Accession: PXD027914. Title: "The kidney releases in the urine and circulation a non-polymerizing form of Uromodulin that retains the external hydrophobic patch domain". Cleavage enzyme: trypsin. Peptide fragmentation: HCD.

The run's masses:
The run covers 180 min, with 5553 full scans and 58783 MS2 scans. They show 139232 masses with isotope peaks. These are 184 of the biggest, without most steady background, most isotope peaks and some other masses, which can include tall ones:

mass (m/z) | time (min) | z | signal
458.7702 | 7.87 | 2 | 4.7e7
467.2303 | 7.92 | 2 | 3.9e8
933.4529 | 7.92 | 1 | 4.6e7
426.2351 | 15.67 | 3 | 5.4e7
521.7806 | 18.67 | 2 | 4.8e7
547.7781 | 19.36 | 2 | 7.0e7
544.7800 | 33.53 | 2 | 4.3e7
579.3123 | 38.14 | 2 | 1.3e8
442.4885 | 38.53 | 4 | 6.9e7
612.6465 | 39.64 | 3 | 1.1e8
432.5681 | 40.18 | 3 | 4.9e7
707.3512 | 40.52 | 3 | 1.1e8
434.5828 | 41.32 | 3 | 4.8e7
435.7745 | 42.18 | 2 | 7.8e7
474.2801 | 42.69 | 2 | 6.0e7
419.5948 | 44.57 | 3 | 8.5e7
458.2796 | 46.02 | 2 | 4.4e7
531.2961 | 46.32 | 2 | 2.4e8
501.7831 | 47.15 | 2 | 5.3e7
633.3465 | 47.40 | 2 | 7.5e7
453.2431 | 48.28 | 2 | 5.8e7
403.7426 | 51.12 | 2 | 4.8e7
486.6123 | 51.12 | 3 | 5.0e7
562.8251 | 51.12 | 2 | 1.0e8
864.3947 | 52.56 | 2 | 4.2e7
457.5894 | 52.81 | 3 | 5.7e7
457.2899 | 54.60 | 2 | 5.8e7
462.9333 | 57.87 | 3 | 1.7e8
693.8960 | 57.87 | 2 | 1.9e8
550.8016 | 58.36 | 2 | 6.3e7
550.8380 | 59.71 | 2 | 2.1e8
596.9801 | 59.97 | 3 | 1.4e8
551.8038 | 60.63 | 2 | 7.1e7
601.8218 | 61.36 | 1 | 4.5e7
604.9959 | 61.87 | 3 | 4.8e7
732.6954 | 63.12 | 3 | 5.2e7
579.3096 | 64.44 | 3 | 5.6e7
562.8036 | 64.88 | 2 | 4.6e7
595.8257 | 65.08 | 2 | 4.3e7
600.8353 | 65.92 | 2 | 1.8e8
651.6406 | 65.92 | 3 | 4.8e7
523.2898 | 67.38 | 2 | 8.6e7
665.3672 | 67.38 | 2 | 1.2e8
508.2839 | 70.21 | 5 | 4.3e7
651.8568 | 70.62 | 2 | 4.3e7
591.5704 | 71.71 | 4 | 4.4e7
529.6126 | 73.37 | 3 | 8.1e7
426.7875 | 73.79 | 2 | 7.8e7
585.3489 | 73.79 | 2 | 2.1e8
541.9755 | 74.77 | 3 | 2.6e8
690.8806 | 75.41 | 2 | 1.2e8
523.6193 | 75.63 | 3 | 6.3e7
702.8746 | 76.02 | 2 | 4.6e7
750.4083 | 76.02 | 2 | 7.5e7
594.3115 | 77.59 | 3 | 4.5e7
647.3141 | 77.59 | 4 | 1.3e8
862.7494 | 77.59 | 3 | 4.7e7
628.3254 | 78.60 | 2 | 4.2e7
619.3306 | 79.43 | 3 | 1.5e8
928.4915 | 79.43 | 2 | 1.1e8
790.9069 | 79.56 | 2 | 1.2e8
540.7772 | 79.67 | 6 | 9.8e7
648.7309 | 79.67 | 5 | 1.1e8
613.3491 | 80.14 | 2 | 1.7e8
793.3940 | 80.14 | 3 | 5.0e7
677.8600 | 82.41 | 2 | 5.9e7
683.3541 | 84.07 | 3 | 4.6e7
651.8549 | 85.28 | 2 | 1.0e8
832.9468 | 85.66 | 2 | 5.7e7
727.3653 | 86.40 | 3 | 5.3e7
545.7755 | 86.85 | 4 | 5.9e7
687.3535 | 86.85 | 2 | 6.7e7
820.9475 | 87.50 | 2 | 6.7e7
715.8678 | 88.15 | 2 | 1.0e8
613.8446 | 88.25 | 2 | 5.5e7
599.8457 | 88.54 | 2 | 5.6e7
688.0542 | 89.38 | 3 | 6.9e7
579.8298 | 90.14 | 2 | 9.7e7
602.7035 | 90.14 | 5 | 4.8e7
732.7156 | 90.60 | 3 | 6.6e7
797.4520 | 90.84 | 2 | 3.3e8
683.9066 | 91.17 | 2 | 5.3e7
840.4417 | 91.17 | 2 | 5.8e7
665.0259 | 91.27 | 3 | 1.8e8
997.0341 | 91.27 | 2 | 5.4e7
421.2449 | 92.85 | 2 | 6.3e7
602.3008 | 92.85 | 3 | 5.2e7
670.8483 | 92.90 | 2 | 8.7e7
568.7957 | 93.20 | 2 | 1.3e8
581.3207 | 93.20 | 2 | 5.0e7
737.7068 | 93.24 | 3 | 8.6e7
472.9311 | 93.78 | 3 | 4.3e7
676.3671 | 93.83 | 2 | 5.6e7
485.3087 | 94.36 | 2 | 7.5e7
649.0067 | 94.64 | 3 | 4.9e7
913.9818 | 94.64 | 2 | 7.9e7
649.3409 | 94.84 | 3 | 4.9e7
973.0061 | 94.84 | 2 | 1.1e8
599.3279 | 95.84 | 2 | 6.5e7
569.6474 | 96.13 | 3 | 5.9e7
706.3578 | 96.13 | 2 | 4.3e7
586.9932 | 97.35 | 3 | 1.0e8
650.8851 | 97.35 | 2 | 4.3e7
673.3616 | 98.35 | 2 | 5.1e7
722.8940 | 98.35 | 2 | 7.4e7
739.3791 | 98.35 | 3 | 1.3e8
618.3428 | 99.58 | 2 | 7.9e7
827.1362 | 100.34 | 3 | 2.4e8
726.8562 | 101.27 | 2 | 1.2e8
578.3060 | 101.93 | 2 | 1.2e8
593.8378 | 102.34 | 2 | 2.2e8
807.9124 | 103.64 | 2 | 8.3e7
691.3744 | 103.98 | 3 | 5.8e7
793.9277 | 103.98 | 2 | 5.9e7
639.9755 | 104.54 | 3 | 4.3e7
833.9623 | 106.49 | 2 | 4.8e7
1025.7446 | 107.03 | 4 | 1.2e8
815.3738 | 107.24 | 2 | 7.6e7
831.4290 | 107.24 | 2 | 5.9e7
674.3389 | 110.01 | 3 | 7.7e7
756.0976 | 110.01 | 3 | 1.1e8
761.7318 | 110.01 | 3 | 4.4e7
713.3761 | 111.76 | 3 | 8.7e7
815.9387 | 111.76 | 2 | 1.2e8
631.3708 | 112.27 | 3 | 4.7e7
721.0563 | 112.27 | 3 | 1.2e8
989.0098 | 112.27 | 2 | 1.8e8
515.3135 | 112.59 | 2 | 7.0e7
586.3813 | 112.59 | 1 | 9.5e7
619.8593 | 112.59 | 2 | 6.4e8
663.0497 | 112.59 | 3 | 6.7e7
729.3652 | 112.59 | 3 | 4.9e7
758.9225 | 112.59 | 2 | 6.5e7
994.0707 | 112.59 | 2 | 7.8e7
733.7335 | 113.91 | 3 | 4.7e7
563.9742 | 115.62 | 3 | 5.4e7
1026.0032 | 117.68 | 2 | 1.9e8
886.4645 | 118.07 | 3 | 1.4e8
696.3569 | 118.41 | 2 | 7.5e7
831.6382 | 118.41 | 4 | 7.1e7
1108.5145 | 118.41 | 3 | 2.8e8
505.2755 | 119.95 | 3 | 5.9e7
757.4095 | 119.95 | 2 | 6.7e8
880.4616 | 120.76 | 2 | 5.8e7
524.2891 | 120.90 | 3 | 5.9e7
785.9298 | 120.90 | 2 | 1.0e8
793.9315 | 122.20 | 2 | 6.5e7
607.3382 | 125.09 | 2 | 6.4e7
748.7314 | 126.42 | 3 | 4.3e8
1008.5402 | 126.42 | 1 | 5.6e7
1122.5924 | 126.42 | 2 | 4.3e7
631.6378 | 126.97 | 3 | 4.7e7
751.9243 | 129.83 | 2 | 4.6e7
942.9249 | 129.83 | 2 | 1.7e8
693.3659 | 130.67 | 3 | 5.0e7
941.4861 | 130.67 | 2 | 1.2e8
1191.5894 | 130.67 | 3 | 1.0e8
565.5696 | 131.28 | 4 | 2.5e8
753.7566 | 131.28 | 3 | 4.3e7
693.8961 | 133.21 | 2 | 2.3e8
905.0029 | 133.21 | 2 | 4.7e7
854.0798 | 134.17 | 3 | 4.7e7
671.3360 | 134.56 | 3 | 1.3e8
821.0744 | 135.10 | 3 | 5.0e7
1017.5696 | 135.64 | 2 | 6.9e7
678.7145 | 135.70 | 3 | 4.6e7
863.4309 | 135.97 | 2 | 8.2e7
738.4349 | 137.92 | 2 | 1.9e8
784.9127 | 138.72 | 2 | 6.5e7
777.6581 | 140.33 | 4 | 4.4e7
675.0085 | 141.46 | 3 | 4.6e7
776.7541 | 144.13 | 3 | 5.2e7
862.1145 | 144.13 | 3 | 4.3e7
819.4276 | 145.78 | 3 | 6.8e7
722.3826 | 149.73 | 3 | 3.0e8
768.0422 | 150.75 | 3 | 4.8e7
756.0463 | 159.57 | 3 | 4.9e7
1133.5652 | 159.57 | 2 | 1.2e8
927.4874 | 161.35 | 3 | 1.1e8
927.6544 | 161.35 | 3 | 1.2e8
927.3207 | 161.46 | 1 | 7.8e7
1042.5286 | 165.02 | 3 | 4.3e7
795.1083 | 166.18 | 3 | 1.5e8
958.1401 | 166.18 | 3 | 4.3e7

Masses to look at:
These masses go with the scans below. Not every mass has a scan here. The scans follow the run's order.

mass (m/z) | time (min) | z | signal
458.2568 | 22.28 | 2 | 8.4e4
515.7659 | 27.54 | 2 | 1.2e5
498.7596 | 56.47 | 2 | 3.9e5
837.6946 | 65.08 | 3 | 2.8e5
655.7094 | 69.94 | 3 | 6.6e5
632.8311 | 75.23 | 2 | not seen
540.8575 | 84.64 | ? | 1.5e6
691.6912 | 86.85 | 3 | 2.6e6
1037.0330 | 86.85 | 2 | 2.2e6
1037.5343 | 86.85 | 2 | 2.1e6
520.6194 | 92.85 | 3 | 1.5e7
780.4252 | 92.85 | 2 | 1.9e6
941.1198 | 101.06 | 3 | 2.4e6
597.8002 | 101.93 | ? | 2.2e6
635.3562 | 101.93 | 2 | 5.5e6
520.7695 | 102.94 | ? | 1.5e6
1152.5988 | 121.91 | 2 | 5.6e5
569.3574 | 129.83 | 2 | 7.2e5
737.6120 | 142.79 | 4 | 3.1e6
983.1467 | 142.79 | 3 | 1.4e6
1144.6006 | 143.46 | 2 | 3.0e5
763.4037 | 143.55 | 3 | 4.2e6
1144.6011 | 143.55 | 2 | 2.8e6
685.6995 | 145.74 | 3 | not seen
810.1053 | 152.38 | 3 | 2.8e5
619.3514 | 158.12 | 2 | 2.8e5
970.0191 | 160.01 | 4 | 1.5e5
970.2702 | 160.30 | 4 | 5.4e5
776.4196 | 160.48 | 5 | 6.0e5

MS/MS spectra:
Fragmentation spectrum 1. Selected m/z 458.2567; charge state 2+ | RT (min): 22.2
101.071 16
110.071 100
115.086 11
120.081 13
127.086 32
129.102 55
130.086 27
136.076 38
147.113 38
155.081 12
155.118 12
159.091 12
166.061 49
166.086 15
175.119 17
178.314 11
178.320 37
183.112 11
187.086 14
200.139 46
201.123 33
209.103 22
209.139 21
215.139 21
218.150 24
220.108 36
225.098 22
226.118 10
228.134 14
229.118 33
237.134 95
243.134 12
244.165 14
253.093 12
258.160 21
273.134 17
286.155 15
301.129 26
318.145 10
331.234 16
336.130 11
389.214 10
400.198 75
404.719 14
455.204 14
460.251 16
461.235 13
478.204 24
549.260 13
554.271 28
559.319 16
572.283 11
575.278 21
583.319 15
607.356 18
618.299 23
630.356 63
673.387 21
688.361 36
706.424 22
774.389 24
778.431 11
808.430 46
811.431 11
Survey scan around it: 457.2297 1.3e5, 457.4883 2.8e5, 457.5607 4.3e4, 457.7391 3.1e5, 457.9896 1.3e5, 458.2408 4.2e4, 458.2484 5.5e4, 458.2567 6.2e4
Sequences that fit: {"VWAVANQK": "highly likely"}
Matched peaks:
m/z 630.356: y6
m/z 129.102: y1-H2O
m/z 147.113: y1
m/z 130.086: y1-NH3
m/z 258.160: a2
m/z 101.071: imm. Q
m/z 460.251: y4
m/z 559.319: y5
m/z 286.155: b2
m/z 159.091: imm. W
m/z 389.214: y3
Probably mixed in: NLLNAGADK (2+, m/z 458.25): b2 228.134, y5 461.235, y6 575.278, b6 583.319, y7 688.361

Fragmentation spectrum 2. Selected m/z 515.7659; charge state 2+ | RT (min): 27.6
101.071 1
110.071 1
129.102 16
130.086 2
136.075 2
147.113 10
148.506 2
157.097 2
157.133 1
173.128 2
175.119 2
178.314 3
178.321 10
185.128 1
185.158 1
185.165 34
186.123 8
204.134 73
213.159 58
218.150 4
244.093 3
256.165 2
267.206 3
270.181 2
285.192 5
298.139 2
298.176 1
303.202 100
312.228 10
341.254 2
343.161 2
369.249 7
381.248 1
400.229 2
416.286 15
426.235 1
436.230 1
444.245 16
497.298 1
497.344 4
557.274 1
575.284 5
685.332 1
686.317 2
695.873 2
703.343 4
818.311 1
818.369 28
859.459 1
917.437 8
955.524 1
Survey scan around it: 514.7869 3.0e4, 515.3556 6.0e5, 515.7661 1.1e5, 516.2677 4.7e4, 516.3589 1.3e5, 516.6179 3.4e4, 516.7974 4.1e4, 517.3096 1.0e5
Sequences that fit: {"LVDQMPEAK": "about even", "IVDQMPEAK": "about even"}
The I/L forms fit the peaks equally well.
Matched peaks for the leading candidate:
m/z 213.159: b2
m/z 185.165: a2
m/z 818.369: y7
m/z 444.245: y4
m/z 129.102: y1-H2O
m/z 147.113: y1
m/z 917.437: y8
m/z 575.284: y5
m/z 703.343: y6
m/z 218.150: y2
m/z 130.086: y1-NH3
m/z 686.317: y6-NH3
m/z 298.139: internal PEA
m/z 343.161: internal VDQ
m/z 426.235: y4-H2O
m/z 557.274: y5-H2O
m/z 685.332: y6-H2O
m/z 101.071: imm. Q

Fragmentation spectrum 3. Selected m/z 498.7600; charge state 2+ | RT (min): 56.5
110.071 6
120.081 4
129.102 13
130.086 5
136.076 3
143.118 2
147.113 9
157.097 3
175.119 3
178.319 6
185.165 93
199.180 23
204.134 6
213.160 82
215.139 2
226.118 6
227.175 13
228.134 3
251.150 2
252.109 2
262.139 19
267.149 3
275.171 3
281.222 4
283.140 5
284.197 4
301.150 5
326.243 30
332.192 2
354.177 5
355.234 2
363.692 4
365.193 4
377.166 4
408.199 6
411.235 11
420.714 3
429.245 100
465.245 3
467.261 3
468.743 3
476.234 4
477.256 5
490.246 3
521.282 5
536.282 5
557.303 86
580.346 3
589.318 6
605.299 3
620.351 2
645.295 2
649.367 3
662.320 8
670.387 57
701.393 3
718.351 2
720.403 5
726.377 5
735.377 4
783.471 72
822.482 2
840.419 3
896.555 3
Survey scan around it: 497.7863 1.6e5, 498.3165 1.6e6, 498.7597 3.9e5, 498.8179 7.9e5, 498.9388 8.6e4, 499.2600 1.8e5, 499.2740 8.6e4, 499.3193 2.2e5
Sequences that fit: {"(carb)-LNHLVDDK": "about even"}
Matched peaks:
m/z 262.139: y2
m/z 129.102: a1
m/z 147.113: y1
m/z 408.199: b3
m/z 110.071: imm. H
m/z 589.318: y5
m/z 726.377: y6
m/z 521.282: b4
m/z 130.086: y1-NH3
m/z 735.377: b6
m/z 476.234: y4
m/z 363.692: y6++
m/z 377.166: y3
m/z 490.246: p-NH3++
m/z 157.097: b1
m/z 840.419: y7
m/z 420.714: y7++
m/z 620.351: b5
m/z 718.351: b6-NH3

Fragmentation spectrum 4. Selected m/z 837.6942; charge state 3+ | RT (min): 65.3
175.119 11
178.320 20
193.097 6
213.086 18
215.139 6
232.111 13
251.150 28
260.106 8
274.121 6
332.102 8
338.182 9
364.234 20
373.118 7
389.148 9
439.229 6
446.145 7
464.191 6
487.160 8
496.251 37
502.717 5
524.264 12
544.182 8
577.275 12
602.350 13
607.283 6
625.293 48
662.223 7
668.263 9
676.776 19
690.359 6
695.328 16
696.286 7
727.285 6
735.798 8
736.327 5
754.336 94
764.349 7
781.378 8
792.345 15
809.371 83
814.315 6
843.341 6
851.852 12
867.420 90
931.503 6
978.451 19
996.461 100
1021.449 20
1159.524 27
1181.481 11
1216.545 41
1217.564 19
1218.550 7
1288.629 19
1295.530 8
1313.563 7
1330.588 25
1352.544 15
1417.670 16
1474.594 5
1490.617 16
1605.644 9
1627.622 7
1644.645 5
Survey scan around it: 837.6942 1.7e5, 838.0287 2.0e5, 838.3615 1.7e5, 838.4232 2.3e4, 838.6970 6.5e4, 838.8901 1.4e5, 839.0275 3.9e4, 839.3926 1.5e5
Sequences that fit: {"LHIC(cam)GNNPDC(cam)NGYEIEEGTYR": "almost certain"}
Matched peaks:
m/z 996.461: y8
m/z 754.336: y6
m/z 867.420: y7
m/z 809.371: b7
m/z 625.293: y5
m/z 1216.545: y10
m/z 496.251: y4
m/z 251.150: b2
m/z 1159.524: y9
m/z 1330.588: y11
m/z 1021.449: b9
m/z 364.234: b3
m/z 676.776: b12++
m/z 978.451: y8-H2O
m/z 213.086: internal PD
m/z 695.328: b6
m/z 1490.617: y12
m/z 792.345: b7-NH3
m/z 1352.544: b12
m/z 524.264: b4
m/z 851.852: y14++
m/z 1181.481: b10
m/z 175.119: y1
m/z 338.182: y2
m/z 1605.644: y13
m/z 668.263: b12-NH3++
m/z 544.182: internal PDC(cam)NG
m/z 487.160: internal NPDC(cam)
m/z 332.102: internal C(cam)GN
m/z 1295.530: b11
m/z 781.378: a7
m/z 373.118: internal PDC(cam)
m/z 446.145: internal C(cam)GNN
m/z 1313.563: y11-NH3
m/z 1627.622: b14-NH3
m/z 439.229: y3
m/z 607.283: y5-H2O
m/z 274.121: internal IC(cam)
m/z 814.315: b14-NH3++
m/z 843.341: y14-NH3++
m/z 736.327: y6-H2O
m/z 1644.645: b14
m/z 502.717: b9-NH3++

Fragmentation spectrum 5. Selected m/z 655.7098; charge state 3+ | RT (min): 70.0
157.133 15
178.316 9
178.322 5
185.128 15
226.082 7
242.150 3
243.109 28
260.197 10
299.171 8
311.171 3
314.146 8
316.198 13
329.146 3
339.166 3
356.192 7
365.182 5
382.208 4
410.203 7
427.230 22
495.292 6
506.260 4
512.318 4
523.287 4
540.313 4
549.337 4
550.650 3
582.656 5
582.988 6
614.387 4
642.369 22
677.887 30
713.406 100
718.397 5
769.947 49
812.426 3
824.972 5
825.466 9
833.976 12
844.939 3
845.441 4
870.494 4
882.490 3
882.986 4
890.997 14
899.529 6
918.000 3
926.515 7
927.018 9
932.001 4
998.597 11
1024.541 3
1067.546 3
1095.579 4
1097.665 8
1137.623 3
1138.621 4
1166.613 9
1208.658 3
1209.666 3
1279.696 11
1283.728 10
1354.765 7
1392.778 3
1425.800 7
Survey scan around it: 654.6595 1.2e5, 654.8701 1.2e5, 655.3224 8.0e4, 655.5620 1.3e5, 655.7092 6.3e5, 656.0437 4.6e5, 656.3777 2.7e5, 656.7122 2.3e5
Sequences that fit: {"LANQIAAGEVVERPASVIK": "almost certain"}
Matched peaks:
m/z 713.406: y14++
m/z 769.947: y15++
m/z 677.887: y13++
m/z 243.109: internal NQ
m/z 642.369: y12++
m/z 427.230: b4
m/z 185.128: b2
m/z 157.133: a2
m/z 890.997: y17++
m/z 833.976: y16++
m/z 998.597: y9
m/z 1283.728: y12
m/z 260.197: y2
m/z 927.018: y18++ M+1
m/z 825.466: y16-NH3++
m/z 299.171: b3
m/z 314.146: internal ANQ
m/z 1097.665: y10
m/z 410.203: b4-NH3
m/z 926.515: y18++
m/z 356.192: internal NQI
m/z 1425.800: y14
m/z 1354.765: y13
m/z 899.529: y8
m/z 824.972: y16-H2O++
m/z 512.318: a5
m/z 523.287: b5-NH3
m/z 540.313: b5
m/z 549.337: y10++
m/z 614.387: y6
m/z 242.150: internal QI
m/z 329.146: internal AAGE
m/z 918.000: y18-NH3++

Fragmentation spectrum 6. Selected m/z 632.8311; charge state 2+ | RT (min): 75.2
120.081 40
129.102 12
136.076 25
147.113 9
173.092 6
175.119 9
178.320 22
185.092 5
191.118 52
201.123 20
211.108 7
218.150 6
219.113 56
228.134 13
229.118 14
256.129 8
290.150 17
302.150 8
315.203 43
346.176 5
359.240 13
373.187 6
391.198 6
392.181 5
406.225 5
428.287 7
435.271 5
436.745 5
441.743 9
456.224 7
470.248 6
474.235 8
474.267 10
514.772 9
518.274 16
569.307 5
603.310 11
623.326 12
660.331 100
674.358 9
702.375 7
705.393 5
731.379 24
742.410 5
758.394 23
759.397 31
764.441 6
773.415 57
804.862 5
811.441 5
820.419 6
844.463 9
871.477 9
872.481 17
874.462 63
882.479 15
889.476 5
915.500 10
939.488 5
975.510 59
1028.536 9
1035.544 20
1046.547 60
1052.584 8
Sequences that fit: {"AFATTLGEDLAR": "almost certain"}
Matched peaks:
m/z 660.331: y6
m/z 874.462: y8
m/z 1046.547: y10
m/z 975.510: y9
m/z 773.415: y7
m/z 219.113: b2
m/z 191.118: a2
m/z 120.081: imm. F
m/z 201.123: internal DL-CO
m/z 290.150: b3
m/z 229.118: internal DL
m/z 359.240: y3
m/z 603.310: y5
m/z 474.267: y4
m/z 514.772: y10-H2O++
m/z 175.119: y1
m/z 1028.536: y10-H2O
m/z 474.235: b5-H2O
m/z 173.092: internal AT
m/z 391.198: b4
m/z 373.187: b4-H2O

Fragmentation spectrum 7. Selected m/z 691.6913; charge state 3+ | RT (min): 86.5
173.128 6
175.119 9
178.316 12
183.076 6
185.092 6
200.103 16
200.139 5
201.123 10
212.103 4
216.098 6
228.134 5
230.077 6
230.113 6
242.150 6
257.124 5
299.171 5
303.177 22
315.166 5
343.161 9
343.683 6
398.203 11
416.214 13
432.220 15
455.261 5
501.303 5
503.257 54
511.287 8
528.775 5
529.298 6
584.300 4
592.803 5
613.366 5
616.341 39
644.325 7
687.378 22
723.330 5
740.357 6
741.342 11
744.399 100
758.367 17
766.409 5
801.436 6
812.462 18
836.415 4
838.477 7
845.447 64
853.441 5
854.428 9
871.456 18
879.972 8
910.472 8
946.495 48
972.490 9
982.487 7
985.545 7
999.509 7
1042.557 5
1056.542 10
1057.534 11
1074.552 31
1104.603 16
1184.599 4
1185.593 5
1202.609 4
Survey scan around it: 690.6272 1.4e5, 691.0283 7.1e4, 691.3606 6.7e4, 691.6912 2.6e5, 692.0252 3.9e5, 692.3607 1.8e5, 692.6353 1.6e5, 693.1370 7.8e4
Sequences that fit: {"LSNTLDNLQQTTGAIAEQR": "almost certain"}
Matched peaks:
m/z 744.399: y7
m/z 845.447: y8
m/z 503.257: y4
m/z 946.495: y9
m/z 616.341: y5
m/z 1074.552: y10
m/z 687.378: y6
m/z 303.177: y2
m/z 871.456: b8
m/z 758.367: b7
m/z 432.220: y3
m/z 416.214: b4
m/z 741.342: b7-NH3
m/z 398.203: b4-H2O
m/z 1057.534: y10-NH3
m/z 1056.542: y10-H2O
m/z 201.123: b2
m/z 343.161: internal LDN
m/z 175.119: y1
m/z 854.428: b8-NH3
m/z 511.287: b5-H2O
m/z 982.487: b9-NH3
m/z 999.509: b9
m/z 644.325: b6
m/z 173.128: a2
m/z 230.077: internal DN
m/z 242.150: internal LQ
m/z 529.298: b5
m/z 740.357: b7-H2O
m/z 216.098: internal NT
m/z 230.113: internal QT
m/z 257.124: internal QQ
m/z 200.139: internal NL-CO
m/z 315.166: b3
m/z 592.803: y11-H2O++
m/z 1185.593: y11-NH3
m/z 528.775: y10-H2O++
m/z 501.303: a5
m/z 228.134: internal NL
m/z 853.441: b8-H2O
m/z 1202.609: y11
m/z 212.103: internal QT-H2O
m/z 1184.599: y11-H2O

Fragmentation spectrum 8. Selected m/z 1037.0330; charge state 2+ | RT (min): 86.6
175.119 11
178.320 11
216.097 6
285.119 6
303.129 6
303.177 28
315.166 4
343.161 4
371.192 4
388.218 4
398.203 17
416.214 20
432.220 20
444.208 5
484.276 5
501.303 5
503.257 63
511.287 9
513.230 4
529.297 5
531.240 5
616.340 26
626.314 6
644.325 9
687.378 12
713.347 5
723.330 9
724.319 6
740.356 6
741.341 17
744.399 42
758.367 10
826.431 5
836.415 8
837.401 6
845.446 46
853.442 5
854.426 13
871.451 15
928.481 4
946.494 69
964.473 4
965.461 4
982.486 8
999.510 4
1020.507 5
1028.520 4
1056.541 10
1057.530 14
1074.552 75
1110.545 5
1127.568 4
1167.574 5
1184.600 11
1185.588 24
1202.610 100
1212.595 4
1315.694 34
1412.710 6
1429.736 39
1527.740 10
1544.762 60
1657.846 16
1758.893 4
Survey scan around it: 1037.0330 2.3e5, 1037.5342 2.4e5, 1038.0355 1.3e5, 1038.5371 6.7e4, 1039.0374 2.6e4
Same neutral mass as scan 7, in a different charge state and at about the same time. Shared peaks include scan 7's y4, y5, y6, y7, y8, y9, y10 and y11.
Sequences that fit: {"LSNTLDNLQQTTGAIAEQR": "almost certain"}
Matched peaks:
m/z 1202.610: y11
m/z 1074.552: y10
m/z 946.494: y9
m/z 503.257: y4
m/z 1544.762: y14
m/z 845.446: y8
m/z 744.399: y7
m/z 1429.736: y13
m/z 1315.694: y12
m/z 303.177: y2
m/z 616.340: y5
m/z 1185.588: y11-NH3
m/z 432.220: y3
m/z 416.214: b4
m/z 741.341: b7-NH3
m/z 398.203: b4-H2O
m/z 1657.846: y15
m/z 871.451: b8
m/z 1057.530: y10-NH3
m/z 854.426: b8-NH3
m/z 687.378: y6
m/z 175.119: y1
m/z 1184.600: y11-H2O
m/z 758.367: b7
m/z 1527.740: y14-NH3
m/z 1056.541: y10-H2O
m/z 511.287: b5-H2O
m/z 644.325: b6
m/z 982.486: b9-NH3
m/z 626.314: b6-H2O
m/z 1412.710: y13-NH3
m/z 216.097: internal NT
m/z 740.356: b7-H2O
m/z 303.129: internal SNT
m/z 285.119: internal SNT-H2O
m/z 529.297: b5
m/z 501.303: a5
m/z 1110.545: b10-NH3
m/z 444.208: internal NTLD
m/z 853.442: b8-H2O
m/z 928.481: y9-H2O
m/z 999.510: b9
m/z 315.166: b3
m/z 1758.893: y16
m/z 1028.520: p-NH3++
m/z 1127.568: b10
m/z 388.218: a4
m/z 343.161: internal LDN

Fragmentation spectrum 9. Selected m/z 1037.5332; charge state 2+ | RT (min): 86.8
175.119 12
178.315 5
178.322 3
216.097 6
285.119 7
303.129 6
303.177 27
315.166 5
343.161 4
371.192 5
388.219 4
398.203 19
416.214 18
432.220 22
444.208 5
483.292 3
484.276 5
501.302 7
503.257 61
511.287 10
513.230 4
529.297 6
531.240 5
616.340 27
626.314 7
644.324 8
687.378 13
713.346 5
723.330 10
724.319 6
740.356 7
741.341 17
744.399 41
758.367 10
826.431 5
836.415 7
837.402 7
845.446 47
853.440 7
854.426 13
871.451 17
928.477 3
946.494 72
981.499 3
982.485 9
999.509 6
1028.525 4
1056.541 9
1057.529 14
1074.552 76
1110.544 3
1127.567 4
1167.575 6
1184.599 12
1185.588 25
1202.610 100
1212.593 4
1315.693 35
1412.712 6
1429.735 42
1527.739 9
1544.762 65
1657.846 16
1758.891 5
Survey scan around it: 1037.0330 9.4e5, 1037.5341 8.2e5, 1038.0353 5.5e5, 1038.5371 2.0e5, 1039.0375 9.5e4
Sequences that fit: {"LSNTLDNLQQTTGAIAEQR selected as M+1": "almost certain"}
Matched peaks:
m/z 1202.610: y11
m/z 1074.552: y10
m/z 946.494: y9
m/z 1544.762: y14
m/z 503.257: y4
m/z 845.446: y8
m/z 1429.735: y13
m/z 744.399: y7
m/z 1315.693: y12
m/z 616.340: y5
m/z 303.177: y2
m/z 1185.588: y11-NH3
m/z 432.220: y3
m/z 398.203: b4-H2O
m/z 416.214: b4
m/z 741.341: b7-NH3
m/z 871.451: b8
m/z 1657.846: y15
m/z 1057.529: y10-NH3
m/z 854.426: b8-NH3
m/z 687.378: y6
m/z 1184.599: y11-H2O
m/z 175.119: y1
m/z 511.287: b5-H2O
m/z 758.367: b7
m/z 1527.739: y14-NH3
m/z 982.485: b9-NH3
m/z 1056.541: y10-H2O
m/z 644.324: b6
m/z 501.302: a5
m/z 626.314: b6-H2O
m/z 285.119: internal SNT-H2O
m/z 853.440: b8-H2O
m/z 740.356: b7-H2O
m/z 303.129: internal SNT
m/z 216.097: internal NT
m/z 1412.712: y13-NH3
m/z 999.509: b9
m/z 529.297: b5
m/z 1758.891: y16
m/z 315.166: b3
m/z 444.208: internal NTLD
m/z 343.161: internal LDN
m/z 1028.525: p-NH3++
m/z 388.219: a4
m/z 1127.567: b10
m/z 1110.544: b10-NH3
m/z 981.499: b9-H2O
m/z 928.477: y9-H2O

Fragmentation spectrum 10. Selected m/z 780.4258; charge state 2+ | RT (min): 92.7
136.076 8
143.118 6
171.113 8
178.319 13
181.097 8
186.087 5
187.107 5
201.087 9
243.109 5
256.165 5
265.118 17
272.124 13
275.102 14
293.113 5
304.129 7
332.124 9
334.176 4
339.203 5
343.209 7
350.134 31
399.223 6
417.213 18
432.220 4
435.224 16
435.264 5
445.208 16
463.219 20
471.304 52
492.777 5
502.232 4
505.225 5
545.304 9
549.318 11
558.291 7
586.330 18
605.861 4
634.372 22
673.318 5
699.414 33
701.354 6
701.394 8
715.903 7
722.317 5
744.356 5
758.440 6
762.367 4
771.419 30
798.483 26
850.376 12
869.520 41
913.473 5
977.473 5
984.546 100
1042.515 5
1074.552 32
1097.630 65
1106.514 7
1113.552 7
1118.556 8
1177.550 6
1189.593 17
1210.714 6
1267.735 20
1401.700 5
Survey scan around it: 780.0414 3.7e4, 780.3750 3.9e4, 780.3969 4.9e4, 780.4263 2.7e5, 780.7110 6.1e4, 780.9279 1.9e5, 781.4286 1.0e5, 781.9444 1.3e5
Sequences that fit: {"EYGLIDAVIDKRPA": "almost certain"}
Matched peaks:
m/z 984.546: y9
m/z 1097.630: y10
m/z 471.304: y4
m/z 869.520: y8
m/z 699.414: y6
m/z 350.134: b3
m/z 771.419: p-H2O++
m/z 798.483: y7
m/z 634.372: y12++
m/z 463.219: b4
m/z 1267.735: y12
m/z 586.330: y5
m/z 265.118: a2
m/z 445.208: b4-H2O
m/z 435.224: a4
m/z 275.102: b2-H2O
m/z 549.318: y10++
m/z 332.124: b3-H2O
m/z 136.076: imm. Y
m/z 171.113: internal GL
m/z 715.903: y13++
m/z 343.209: y3
m/z 558.291: b5-H2O
m/z 143.118: internal GL-CO
m/z 399.223: internal GLID
m/z 1210.714: y11
m/z 293.113: b2
m/z 492.777: y9++
m/z 187.107: y2
m/z 673.318: b6-H2O
m/z 435.264: y8++
m/z 744.356: b7-H2O
m/z 605.861: y11++
m/z 762.367: b7
m/z 334.176: internal YGL

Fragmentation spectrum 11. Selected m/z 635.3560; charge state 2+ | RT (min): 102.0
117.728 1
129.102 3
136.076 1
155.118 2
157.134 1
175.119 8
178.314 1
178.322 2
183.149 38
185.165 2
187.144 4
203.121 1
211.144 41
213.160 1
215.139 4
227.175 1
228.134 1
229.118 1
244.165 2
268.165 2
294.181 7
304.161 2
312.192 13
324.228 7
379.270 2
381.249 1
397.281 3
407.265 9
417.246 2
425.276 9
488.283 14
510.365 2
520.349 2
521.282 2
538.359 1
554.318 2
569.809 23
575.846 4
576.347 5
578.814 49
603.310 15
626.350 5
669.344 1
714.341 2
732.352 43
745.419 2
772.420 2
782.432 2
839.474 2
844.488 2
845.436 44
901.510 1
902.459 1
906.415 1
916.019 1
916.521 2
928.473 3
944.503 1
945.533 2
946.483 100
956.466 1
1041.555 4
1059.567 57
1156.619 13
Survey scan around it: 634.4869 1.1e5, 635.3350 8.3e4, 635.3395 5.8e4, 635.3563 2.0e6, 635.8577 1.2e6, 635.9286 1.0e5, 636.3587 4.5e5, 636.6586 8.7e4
Sequences that fit: {"LPLTIEDALER": "more likely than not", "LPLTLEDALER": "less likely"}
The I/L forms fit the peaks equally well.
Matched peaks for the leading candidate:
m/z 946.483: y8
m/z 1059.567: y9
m/z 578.814: y10++
m/z 845.436: y7
m/z 732.352: y6
m/z 211.144: b2
m/z 183.149: a2
m/z 569.809: y10-H2O++
m/z 603.310: y5
m/z 488.283: y4
m/z 1156.619: y10
m/z 312.192: internal PLT
m/z 407.265: b4-H2O
m/z 425.276: b4
m/z 175.119: y1
m/z 294.181: internal PLT-H2O
m/z 324.228: b3
m/z 626.350: p-H2O++
m/z 215.139: internal LT
m/z 187.144: internal LT-CO
m/z 1041.555: y9-H2O
m/z 928.473: y8-H2O
m/z 397.281: a4
m/z 417.246: y3
m/z 520.349: b5-H2O
m/z 554.318: internal PLTIE
m/z 510.365: a5
m/z 521.282: y9-H2O++
m/z 782.432: b7
m/z 304.161: y2
m/z 714.341: y6-H2O
m/z 669.344: internal PLTIED
m/z 538.359: b5

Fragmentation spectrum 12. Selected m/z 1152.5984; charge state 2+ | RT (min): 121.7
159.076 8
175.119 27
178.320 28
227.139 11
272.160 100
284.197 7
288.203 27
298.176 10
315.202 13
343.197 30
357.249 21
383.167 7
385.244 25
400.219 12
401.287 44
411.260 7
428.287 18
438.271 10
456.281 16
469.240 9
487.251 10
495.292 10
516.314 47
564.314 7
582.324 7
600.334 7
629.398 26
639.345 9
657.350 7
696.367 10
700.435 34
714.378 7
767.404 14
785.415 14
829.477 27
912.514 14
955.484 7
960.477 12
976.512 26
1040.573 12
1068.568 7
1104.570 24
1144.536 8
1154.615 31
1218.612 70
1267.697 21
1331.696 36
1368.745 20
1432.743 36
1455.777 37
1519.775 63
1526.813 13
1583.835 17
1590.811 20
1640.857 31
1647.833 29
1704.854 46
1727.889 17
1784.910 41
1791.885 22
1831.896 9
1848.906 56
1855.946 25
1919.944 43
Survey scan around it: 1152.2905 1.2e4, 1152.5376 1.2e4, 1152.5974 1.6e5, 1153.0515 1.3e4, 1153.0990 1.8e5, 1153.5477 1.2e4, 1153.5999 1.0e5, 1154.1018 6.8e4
Sequences that fit: {"TGLIAGSGGASTLNQM(ox)EALDILR": "almost certain"}
Matched peaks:
m/z 272.160: b3
m/z 1218.612: y10
m/z 1519.775: y13
m/z 1848.906: y18
m/z 516.314: y4
m/z 1704.854: y16
m/z 401.287: y3
m/z 1919.944: y19
m/z 1784.910: y18-CH4SO
m/z 1455.777: y13-CH4SO
m/z 1432.743: y12
m/z 1331.696: y11
m/z 700.435: y6
m/z 1640.857: y16-CH4SO
m/z 1154.615: y10-CH4SO
m/z 1647.833: y15
m/z 175.119: y1
m/z 829.477: y7
m/z 288.203: y2
m/z 629.398: y5
m/z 976.512: y8
m/z 1855.946: y19-CH4SO
m/z 385.244: b4
m/z 1104.570: y9
m/z 1791.885: y17
m/z 1267.697: y11-CH4SO
m/z 357.249: a4
m/z 1368.745: y12-CH4SO
m/z 1590.811: y14
m/z 428.287: a5
m/z 1727.889: y17-CH4SO
m/z 1583.835: y15-CH4SO
m/z 456.281: b5
m/z 785.415: b10
m/z 767.404: b10-H2O
m/z 912.514: y8-CH4SO
m/z 1526.813: y14-CH4SO
m/z 960.477: y19++
m/z 1040.573: y9-CH4SO
m/z 438.271: b5-H2O
m/z 696.367: b9-H2O
m/z 495.292: b6-H2O
m/z 1831.896: y18-NH3
m/z 639.345: b8-H2O
m/z 159.076: b2
m/z 284.197: internal GLI
m/z 955.484: b12-H2O
m/z 1068.568: b13-H2O
m/z 714.378: b9
m/z 657.350: b8
m/z 600.334: b7
m/z 582.324: b7-H2O

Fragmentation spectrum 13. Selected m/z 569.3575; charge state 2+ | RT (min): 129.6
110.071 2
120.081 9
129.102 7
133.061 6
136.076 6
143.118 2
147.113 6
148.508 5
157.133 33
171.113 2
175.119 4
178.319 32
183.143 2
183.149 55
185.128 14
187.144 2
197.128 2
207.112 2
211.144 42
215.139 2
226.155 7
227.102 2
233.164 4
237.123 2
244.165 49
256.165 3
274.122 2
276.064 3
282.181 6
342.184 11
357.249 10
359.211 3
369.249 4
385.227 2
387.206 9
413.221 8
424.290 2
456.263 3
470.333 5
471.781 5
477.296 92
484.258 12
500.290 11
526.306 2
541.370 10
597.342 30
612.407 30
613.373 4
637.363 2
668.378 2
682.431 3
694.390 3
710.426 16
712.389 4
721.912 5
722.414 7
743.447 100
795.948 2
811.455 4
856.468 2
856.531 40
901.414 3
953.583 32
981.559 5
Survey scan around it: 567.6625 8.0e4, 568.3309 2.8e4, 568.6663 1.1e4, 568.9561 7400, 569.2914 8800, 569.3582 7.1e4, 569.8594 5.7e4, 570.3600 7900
Sequences that fit: {"ALPLMAALLPK": "almost certain"}
Matched peaks:
m/z 743.447: y7
m/z 477.296: y9++
m/z 183.149: internal LP-CO
m/z 244.165: y2
m/z 211.144: internal LP
m/z 856.531: y8
m/z 157.133: a2
m/z 953.583: y9
m/z 612.407: y6
m/z 597.342: b6
m/z 185.128: b2
m/z 484.258: internal PLMAA
m/z 342.184: internal PLM
m/z 357.249: y3
m/z 541.370: y5
m/z 387.206: internal LMAA
m/z 413.221: internal PLMA
m/z 226.155: y2-H2O
m/z 129.102: y1-H2O
m/z 282.181: b3
m/z 147.113: y1
m/z 470.333: y4
m/z 369.249: internal AALL
m/z 256.165: internal AAL
m/z 526.306: b5
m/z 668.378: b7
m/z 274.122: internal MAA

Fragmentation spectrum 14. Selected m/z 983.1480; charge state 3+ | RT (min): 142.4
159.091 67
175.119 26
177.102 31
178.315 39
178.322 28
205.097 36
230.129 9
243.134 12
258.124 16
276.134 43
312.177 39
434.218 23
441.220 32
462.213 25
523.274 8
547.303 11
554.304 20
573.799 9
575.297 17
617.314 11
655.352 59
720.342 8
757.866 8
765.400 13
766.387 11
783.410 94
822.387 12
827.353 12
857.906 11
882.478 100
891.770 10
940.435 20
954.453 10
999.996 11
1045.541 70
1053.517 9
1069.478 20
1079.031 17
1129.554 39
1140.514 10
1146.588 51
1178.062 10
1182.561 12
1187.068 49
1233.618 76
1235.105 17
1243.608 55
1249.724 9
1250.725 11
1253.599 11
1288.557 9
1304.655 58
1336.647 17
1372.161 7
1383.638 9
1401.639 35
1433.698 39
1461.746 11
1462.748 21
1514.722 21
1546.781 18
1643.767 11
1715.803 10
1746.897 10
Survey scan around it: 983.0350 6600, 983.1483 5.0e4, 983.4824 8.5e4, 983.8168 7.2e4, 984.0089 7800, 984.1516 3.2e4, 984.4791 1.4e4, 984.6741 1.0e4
Sequences that fit: {"GFAWLDTGTHDSLLEASTYVQTIEHR": "almost certain"}
Matched peaks:
m/z 882.478: y7
m/z 783.410: y6
m/z 1233.618: y10
m/z 1045.541: y8
m/z 159.091: imm. W
m/z 655.352: y5
m/z 1304.655: y11
m/z 1243.608: y22++
m/z 1146.588: y9
m/z 1187.068: y21++
m/z 276.134: b3
m/z 1433.698: y12
m/z 312.177: y2
m/z 1129.554: y20++
m/z 205.097: b2
m/z 1401.639: b13
m/z 441.220: y3
m/z 177.102: a2
m/z 175.119: y1
m/z 462.213: b4
m/z 434.218: a4
m/z 1514.722: b14
m/z 554.304: y4
m/z 1546.781: y13
m/z 1235.105: y22-NH3++
m/z 1079.031: y19++
m/z 575.297: b5
m/z 1336.647: y23++
m/z 258.124: b3-H2O
m/z 765.400: y6-H2O
m/z 243.134: internal LE
m/z 822.387: b15++
m/z 999.996: y17++
m/z 547.303: a5
m/z 1643.767: b15
m/z 857.906: b16++
m/z 617.314: y10++
m/z 766.387: y6-NH3
m/z 1746.897: y15
m/z 1178.062: y21-H2O++
m/z 573.799: y9++
m/z 1288.557: b12
m/z 1383.638: b13-H2O
m/z 757.866: b14++
m/z 523.274: y8++
m/z 1372.161: y24++

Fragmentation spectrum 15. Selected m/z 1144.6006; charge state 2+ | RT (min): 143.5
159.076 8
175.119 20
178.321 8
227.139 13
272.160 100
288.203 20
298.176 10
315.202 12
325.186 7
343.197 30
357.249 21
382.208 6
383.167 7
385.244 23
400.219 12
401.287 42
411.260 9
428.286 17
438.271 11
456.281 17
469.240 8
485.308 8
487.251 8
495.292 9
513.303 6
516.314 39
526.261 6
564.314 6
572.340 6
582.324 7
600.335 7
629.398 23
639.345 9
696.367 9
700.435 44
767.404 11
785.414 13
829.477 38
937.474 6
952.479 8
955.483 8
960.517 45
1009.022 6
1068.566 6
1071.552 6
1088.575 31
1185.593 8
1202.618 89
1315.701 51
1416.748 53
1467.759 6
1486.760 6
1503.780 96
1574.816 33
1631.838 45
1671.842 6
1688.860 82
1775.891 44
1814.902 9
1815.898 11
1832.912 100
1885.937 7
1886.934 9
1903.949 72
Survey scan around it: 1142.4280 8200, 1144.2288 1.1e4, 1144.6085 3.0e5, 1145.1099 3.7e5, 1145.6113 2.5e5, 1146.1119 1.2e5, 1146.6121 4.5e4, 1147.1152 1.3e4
Relative to scan 12, this peptide measures about 16.00 Da lighter. Recurring here: that scan's b10, y1, y2, y3, y4, y5, y6 and y7. Moved by the same mass: scan 12's y8 to 960.517, y9 to 1088.575, y10 to 1202.618, y11 to 1315.701, y12 to 1416.748.
Sequences that fit: {"TGLIAGSGGASTLNQMEALDILR": "almost certain"}
Matched peaks:
m/z 1832.912: y18
m/z 272.160: b3
m/z 1503.780: y13
m/z 1202.618: y10
m/z 1688.860: y16
m/z 1903.949: y19
m/z 1416.748: y12
m/z 1315.701: y11
m/z 1631.838: y15
m/z 960.517: y8
m/z 700.435: y6
m/z 1775.891: y17
m/z 401.287: y3
m/z 516.314: y4
m/z 829.477: y7
m/z 1574.816: y14
m/z 1088.575: y9
m/z 629.398: y5
m/z 385.244: b4
m/z 357.249: a4
m/z 288.203: y2
m/z 175.119: y1
m/z 456.281: b5
m/z 428.286: a5
m/z 785.414: b10
m/z 1815.898: y18-NH3
m/z 767.404: b10-H2O
m/z 438.271: b5-H2O
m/z 495.292: b6-H2O
m/z 1886.934: y19-NH3
m/z 696.367: b9-H2O
m/z 639.345: b8-H2O
m/z 1814.902: y18-H2O
m/z 159.076: b2
m/z 485.308: a6
m/z 952.479: y19++
m/z 1185.593: y10-NH3
m/z 955.483: b12-H2O
m/z 582.324: b7-H2O
m/z 1885.937: y19-H2O
m/z 600.335: b7
m/z 1486.760: y13-NH3
m/z 513.303: b6
m/z 1071.552: y9-NH3
m/z 1671.842: y16-NH3
m/z 1068.566: b13-H2O
m/z 1009.022: y20++
m/z 572.340: a7

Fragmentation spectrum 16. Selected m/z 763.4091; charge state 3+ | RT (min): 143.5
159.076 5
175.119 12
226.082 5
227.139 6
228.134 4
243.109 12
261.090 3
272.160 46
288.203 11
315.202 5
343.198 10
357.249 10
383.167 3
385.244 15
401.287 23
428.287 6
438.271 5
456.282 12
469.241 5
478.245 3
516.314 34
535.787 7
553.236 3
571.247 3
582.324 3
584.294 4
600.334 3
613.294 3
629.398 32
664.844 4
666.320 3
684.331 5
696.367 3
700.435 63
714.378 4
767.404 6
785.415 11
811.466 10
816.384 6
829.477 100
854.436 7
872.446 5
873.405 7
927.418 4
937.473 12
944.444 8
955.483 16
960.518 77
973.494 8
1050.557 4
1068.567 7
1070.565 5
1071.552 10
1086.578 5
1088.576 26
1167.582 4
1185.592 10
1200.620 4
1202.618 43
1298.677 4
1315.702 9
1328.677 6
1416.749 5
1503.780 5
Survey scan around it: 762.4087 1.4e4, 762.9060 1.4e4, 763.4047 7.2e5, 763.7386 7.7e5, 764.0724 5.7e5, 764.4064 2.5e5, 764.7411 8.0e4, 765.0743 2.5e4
Same neutral mass as scan 15, at another charge and at about the same time. Shared peaks include that scan's y6, y7, y8, y9, y10, y11, y12 and y13.
Sequences that fit: {"TGLIAGSGGASTLNQMEALDILR": "highly likely"}
Matched peaks:
m/z 829.477: y7
m/z 960.518: y8
m/z 700.435: y6
m/z 272.160: b3
m/z 1202.618: y10
m/z 516.314: y4
m/z 629.398: y5
m/z 1088.576: y9
m/z 401.287: y3
m/z 955.483: b12-H2O
m/z 385.244: b4
m/z 456.282: b5
m/z 243.109: internal NQ
m/z 175.119: y1
m/z 785.415: b10
m/z 288.203: y2
m/z 1071.552: y9-NH3
m/z 1185.592: y10-NH3
m/z 811.466: y7-H2O
m/z 357.249: a4
m/z 1315.702: y11
m/z 973.494: b12
m/z 1068.567: b13-H2O
m/z 535.787: y9-H2O++
m/z 854.436: b11-H2O
m/z 428.287: a5
m/z 767.404: b10-H2O
m/z 1328.677: b15
m/z 315.202: y5++
m/z 1416.749: y12
m/z 1503.780: y13
m/z 872.446: b11
m/z 159.076: b2
m/z 1086.578: b13
m/z 438.271: b5-H2O
m/z 1070.565: y9-H2O
m/z 1200.620: b14
m/z 228.134: internal LN
m/z 714.378: b9
m/z 1298.677: y11-NH3
m/z 600.334: b7
m/z 261.090: internal ME
m/z 582.324: b7-H2O
m/z 696.367: b9-H2O

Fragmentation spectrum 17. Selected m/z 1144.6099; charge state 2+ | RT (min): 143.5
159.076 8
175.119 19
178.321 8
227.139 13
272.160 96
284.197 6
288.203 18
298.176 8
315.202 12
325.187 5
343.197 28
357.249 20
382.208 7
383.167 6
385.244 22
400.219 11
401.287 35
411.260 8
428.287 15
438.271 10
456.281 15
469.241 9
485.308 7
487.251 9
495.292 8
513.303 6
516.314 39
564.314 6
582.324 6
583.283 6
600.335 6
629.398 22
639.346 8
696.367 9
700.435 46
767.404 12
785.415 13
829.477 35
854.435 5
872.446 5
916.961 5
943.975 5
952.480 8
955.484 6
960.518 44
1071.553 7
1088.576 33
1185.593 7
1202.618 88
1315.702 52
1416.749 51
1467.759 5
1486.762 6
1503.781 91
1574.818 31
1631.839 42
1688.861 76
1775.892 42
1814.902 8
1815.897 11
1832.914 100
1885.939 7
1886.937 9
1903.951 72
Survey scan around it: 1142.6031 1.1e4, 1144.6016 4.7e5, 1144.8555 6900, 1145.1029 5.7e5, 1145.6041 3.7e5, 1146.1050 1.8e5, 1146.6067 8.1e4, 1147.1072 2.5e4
The same neutral mass as scan 16, at another charge and at about the same time. The peaks in common include that scan's y6, y7, y8, y9, y10, y11, y12 and y13.
Sequences that fit: {"TGLIAGSGGASTLNQMEALDILR": "highly likely"}
Matched peaks:
m/z 1832.914: y18
m/z 272.160: b3
m/z 1503.781: y13
m/z 1202.618: y10
m/z 1688.861: y16
m/z 1903.951: y19
m/z 1315.702: y11
m/z 1416.749: y12
m/z 700.435: y6
m/z 960.518: y8
m/z 1631.839: y15
m/z 1775.892: y17
m/z 516.314: y4
m/z 401.287: y3
m/z 829.477: y7
m/z 1088.576: y9
m/z 1574.818: y14
m/z 629.398: y5
m/z 385.244: b4
m/z 357.249: a4
m/z 175.119: y1
m/z 288.203: y2
m/z 428.287: a5
m/z 456.281: b5
m/z 785.415: b10
m/z 767.404: b10-H2O
m/z 1815.897: y18-NH3
m/z 438.271: b5-H2O
m/z 696.367: b9-H2O
m/z 1886.937: y19-NH3
m/z 495.292: b6-H2O
m/z 952.480: y19++
m/z 1814.902: y18-H2O
m/z 159.076: b2
m/z 639.346: b8-H2O
m/z 1185.593: y10-NH3
m/z 485.308: a6
m/z 1885.939: y19-H2O
m/z 1071.553: y9-NH3
m/z 582.324: b7-H2O
m/z 1486.762: y13-NH3
m/z 955.484: b12-H2O
m/z 600.335: b7
m/z 284.197: internal GLI
m/z 513.303: b6
m/z 943.975: y19-NH3++
m/z 916.961: y18++
m/z 872.446: b11
m/z 854.435: b11-H2O

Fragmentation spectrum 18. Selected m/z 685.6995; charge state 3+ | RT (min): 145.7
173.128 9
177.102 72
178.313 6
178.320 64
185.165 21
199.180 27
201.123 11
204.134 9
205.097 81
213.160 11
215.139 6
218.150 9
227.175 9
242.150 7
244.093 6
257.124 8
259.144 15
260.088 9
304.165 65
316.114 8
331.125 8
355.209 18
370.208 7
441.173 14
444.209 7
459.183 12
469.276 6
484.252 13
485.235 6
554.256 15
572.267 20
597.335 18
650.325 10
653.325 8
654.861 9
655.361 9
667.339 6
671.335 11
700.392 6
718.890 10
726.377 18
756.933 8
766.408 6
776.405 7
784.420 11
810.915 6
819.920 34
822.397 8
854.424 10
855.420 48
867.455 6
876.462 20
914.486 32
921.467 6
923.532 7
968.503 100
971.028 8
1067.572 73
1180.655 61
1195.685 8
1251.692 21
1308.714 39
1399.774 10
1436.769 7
Sequences that fit: {"GFVLSDGAGALVLEELEHAK": "almost certain"}
Matched peaks:
m/z 968.503: y8
m/z 205.097: b2
m/z 1067.572: y9
m/z 177.102: a2
m/z 304.165: b3
m/z 1180.655: y10
m/z 855.420: y7
m/z 1308.714: y12
m/z 819.920: y16++
m/z 185.165: internal VL-CO
m/z 1251.692: y11
m/z 876.462: y17++
m/z 355.209: y3
m/z 726.377: y6
m/z 597.335: y5
m/z 484.252: y4
m/z 201.123: y2-NH3
m/z 213.160: internal VL
m/z 718.890: y14++
m/z 260.088: internal SDG
m/z 655.361: y12++ M+1
m/z 218.150: y2
m/z 654.861: y12++
m/z 331.125: internal SDGA
m/z 257.124: internal GAGA
m/z 242.150: internal GAL
m/z 1436.769: y14
m/z 776.405: y15++
m/z 867.455: y17-H2O++
m/z 244.093: internal DGA
m/z 810.915: y16-H2O++

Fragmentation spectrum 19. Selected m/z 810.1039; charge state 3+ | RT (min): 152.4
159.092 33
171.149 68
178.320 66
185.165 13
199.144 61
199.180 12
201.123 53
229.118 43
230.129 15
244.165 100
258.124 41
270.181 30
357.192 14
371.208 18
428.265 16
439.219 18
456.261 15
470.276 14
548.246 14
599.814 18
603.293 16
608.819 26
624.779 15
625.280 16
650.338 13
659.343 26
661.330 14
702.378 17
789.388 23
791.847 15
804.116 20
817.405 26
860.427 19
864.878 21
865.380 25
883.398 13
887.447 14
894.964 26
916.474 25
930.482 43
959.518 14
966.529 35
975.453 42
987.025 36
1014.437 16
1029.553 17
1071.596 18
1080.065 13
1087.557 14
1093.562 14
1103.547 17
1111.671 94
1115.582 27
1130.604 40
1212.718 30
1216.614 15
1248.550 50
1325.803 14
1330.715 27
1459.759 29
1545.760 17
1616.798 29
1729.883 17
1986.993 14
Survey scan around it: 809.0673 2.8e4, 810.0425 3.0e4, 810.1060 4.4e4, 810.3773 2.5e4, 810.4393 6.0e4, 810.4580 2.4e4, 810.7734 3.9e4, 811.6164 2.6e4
Sequences that fit: {"VVAWLASEIESLTLVDTNKDPK": "almost certain"}
Matched peaks:
m/z 244.165: y2
m/z 171.149: a2
m/z 199.144: b2
m/z 930.482: y17++
m/z 1130.604: y10
m/z 987.025: y18++
m/z 159.092: imm. W
m/z 270.181: b3
m/z 1459.759: y13
m/z 1115.582: y20++
m/z 1330.715: y12
m/z 894.964: y16++
m/z 817.405: y7
m/z 916.474: y8
m/z 371.208: internal AWL
m/z 1029.553: y9
m/z 702.378: y6
m/z 428.265: a4
m/z 456.261: b4
m/z 470.276: internal VAWL
m/z 357.192: internal VAW
m/z 1080.065: y19++
Probably mixed in: ERFDIQADKLTPTELLNALLK (3+, m/z 810.12): b4 548.246, b5 661.330, b6 789.388, b7 860.427, b8 975.453, b9 1103.547, y10 1111.671, y11 1212.718, y12 1325.803

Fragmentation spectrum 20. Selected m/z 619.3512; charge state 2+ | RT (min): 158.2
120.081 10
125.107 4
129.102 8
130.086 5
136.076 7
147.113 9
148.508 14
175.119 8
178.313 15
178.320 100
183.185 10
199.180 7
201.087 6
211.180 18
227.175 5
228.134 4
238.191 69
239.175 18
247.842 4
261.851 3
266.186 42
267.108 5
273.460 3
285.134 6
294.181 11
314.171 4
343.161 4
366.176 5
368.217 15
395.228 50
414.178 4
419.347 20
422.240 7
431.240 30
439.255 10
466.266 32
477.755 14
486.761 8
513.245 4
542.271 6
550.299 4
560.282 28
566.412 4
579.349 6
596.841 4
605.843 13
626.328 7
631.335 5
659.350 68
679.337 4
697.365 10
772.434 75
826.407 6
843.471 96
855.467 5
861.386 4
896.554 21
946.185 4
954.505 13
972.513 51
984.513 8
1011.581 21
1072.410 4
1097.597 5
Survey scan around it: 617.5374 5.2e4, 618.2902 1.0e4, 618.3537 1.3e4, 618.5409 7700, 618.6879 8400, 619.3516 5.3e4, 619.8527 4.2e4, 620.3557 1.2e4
Sequences that fit: unidentified

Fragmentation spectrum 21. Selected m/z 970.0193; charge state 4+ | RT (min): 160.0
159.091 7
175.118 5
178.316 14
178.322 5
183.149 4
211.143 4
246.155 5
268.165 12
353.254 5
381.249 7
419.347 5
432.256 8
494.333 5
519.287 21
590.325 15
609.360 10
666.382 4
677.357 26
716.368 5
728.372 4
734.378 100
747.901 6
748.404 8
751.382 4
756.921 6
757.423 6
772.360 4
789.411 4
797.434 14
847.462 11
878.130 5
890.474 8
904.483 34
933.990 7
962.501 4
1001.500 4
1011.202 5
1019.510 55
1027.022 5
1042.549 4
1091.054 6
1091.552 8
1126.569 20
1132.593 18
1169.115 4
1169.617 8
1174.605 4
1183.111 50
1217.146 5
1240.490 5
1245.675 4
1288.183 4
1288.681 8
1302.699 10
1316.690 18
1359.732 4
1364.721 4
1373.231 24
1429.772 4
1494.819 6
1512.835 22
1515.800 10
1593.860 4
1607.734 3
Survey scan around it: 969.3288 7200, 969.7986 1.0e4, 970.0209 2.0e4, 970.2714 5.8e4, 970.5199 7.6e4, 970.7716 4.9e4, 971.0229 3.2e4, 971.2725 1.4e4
Sequences that fit: {"LKDKEHPELFSGLVWSGEQALPLGLIDGLGSASSVAR": "almost certain"}
Matched peaks:
m/z 734.378: y8
m/z 1019.510: y11
m/z 1183.111: b21++
m/z 904.483: y10
m/z 677.357: y7
m/z 1373.231: b25++
m/z 1512.835: y16
m/z 519.287: y5
m/z 1126.569: b20++
m/z 1132.593: y12
m/z 1316.690: b24++
m/z 590.325: y6
m/z 797.434: b14++
m/z 268.165: internal PLG
m/z 847.462: y9
m/z 609.360: internal PLGLID
m/z 1302.699: y14
m/z 1515.800: b28++
m/z 890.474: b15++
m/z 1091.552: b19++ M+1
m/z 1288.681: b23++ M+1
m/z 748.404: y16-NH3++
m/z 432.256: y4
m/z 381.249: internal LPLG
m/z 933.990: b16++
m/z 159.091: imm. W
m/z 747.901: b13++
m/z 757.423: y16++ M+1
m/z 756.921: y16++
m/z 1091.054: b19++
m/z 494.333: internal PLGLI
m/z 175.118: y1
m/z 246.155: y2
m/z 878.130: b24+++
m/z 716.368: y8-H2O
m/z 1027.022: b18++
m/z 211.143: internal LP
m/z 1174.605: b21-NH3++
m/z 1245.675: y13
m/z 1429.772: b26++
m/z 183.149: internal LP-CO
m/z 1364.721: b25-NH3++
m/z 1001.500: y11-H2O
m/z 751.382: b20+++
m/z 962.501: b17++
m/z 1288.183: b23++
m/z 1593.860: b14

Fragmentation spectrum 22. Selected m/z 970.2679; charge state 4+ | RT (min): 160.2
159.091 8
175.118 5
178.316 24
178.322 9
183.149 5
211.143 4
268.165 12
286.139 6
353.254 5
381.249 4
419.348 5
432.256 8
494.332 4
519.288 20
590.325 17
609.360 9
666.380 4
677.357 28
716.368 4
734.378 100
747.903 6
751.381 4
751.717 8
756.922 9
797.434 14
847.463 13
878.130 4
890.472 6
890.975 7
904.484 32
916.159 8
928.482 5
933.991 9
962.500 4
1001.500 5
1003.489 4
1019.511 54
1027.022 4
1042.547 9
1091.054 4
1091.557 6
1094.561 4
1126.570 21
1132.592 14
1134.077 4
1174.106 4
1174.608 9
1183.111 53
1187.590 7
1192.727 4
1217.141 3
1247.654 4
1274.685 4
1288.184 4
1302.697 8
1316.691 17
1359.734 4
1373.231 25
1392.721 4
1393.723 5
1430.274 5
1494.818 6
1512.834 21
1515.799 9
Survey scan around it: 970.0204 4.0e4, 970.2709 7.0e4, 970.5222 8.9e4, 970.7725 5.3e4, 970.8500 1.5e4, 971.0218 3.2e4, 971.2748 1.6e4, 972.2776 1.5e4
Sequences that fit: {"LKDKEHPELFSGLVWSGEQALPLGLIDGLGSASSVAR selected as M+1": "almost certain"}
Matched peaks:
m/z 734.378: y8
m/z 1019.511: y11
m/z 1183.111: b21++
m/z 904.484: y10
m/z 677.357: y7
m/z 1373.231: b25++
m/z 1126.570: b20++
m/z 1512.834: y16
m/z 519.288: y5
m/z 1316.691: b24++
m/z 590.325: y6
m/z 1132.592: y12
m/z 797.434: b14++
m/z 847.463: y9
m/z 268.165: internal PLG
m/z 609.360: internal PLGLID
m/z 1515.799: b28++
m/z 756.922: y16++
m/z 1174.608: b21-NH3++
m/z 933.991: b16++
m/z 432.256: y4
m/z 159.091: imm. W
m/z 1302.697: y14
m/z 751.717: b20+++ M+1
m/z 890.975: b15++ M+1
m/z 1091.557: b19++ M+1
m/z 747.903: b13++
m/z 286.139: internal IDG
m/z 890.472: b15++
m/z 175.118: y1
m/z 183.149: internal LP-CO
m/z 1001.500: y11-H2O
m/z 716.368: y8-H2O
m/z 1288.184: b23++
m/z 1174.106: b21-H2O++
m/z 878.130: b24+++
m/z 494.332: internal PLGLI
m/z 381.249: internal LPLG
m/z 1027.022: b18++
m/z 962.500: b17++
m/z 751.381: b20+++
m/z 1091.054: b19++
m/z 211.143: internal LP
m/z 1134.077: y23-NH3++

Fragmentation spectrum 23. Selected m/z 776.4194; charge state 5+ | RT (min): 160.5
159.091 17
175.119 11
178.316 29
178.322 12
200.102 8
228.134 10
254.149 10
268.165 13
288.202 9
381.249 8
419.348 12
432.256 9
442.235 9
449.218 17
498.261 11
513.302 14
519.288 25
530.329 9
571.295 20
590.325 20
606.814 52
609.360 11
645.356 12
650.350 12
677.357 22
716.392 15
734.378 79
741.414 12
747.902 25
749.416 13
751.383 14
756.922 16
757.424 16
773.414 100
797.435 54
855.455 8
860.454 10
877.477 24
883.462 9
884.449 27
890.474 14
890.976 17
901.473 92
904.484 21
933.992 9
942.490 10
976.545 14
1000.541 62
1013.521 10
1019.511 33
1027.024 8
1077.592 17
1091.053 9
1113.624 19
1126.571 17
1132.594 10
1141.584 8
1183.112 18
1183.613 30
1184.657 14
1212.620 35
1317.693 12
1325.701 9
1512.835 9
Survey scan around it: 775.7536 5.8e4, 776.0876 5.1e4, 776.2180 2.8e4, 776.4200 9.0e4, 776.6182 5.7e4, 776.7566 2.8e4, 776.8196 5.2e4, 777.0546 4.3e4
Sequences that fit: {"LKDKEHPELFSGLVWSGEQALPLGLIDGLGSASSVAR selected as M+1": "almost certain"}
Matched peaks:
m/z 734.378: y8
m/z 797.435: b14++
m/z 1212.620: y35+++
m/z 1019.511: y11
m/z 1183.613: y24-NH3++
m/z 747.902: b13++
m/z 519.288: y5
m/z 677.357: y7
m/z 904.484: y10
m/z 590.325: y6
m/z 1183.112: b21++
m/z 1126.571: b20++
m/z 890.976: b15++ M+1
m/z 159.091: imm. W
m/z 757.424: y16++ M+1
m/z 756.922: y16++
m/z 751.383: b20+++
m/z 890.474: b15++
m/z 268.165: internal PLG
m/z 175.119: y1
m/z 609.360: internal PLGLID
m/z 1132.594: y12
m/z 228.134: internal GLG
m/z 432.256: y4
m/z 933.992: b16++
m/z 1512.835: y16
m/z 1091.053: b19++
m/z 442.235: b11+++
m/z 1027.024: b18++
m/z 381.249: internal LPLG

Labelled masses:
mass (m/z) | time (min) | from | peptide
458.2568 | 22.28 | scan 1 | VWAVANQK
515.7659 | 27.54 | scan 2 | LVDQMPEAK (I or L uncertain)
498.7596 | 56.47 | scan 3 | (carb)-LNHLVDDK (only a guess)
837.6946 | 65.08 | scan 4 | LHIC(cam)GNNPDC(cam)NGYEIEEGTYR
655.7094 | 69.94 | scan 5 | LANQIAAGEVVERPASVIK
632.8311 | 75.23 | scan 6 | AFATTLGEDLAR
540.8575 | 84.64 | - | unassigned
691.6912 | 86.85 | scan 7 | LSNTLDNLQQTTGAIAEQR
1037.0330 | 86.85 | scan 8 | LSNTLDNLQQTTGAIAEQR
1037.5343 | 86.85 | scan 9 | LSNTLDNLQQTTGAIAEQR selected as M+1
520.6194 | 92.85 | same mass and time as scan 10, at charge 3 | EYGLIDAVIDKRPA
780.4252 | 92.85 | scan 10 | EYGLIDAVIDKRPA
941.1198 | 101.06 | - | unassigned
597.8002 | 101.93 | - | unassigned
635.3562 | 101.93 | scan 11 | LPLTIEDALER (I or L uncertain)
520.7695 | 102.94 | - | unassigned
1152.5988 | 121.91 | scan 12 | TGLIAGSGGASTLNQM(ox)EALDILR
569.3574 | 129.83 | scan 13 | ALPLMAALLPK
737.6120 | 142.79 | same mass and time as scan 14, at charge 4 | GFAWLDTGTHDSLLEASTYVQTIEHR
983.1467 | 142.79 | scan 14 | GFAWLDTGTHDSLLEASTYVQTIEHR
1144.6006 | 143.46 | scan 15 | TGLIAGSGGASTLNQMEALDILR
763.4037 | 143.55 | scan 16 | TGLIAGSGGASTLNQMEALDILR
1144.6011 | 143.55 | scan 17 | TGLIAGSGGASTLNQMEALDILR
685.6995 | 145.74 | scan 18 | GFVLSDGAGALVLEELEHAK
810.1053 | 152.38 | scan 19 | VVAWLASEIESLTLVDTNKDPK
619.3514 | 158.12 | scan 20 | unassigned
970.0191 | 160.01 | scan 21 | LKDKEHPELFSGLVWSGEQALPLGLIDGLGSASSVAR
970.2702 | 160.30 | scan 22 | LKDKEHPELFSGLVWSGEQALPLGLIDGLGSASSVAR selected as M+1
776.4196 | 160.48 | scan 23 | LKDKEHPELFSGLVWSGEQALPLGLIDGLGSASSVAR selected as M+1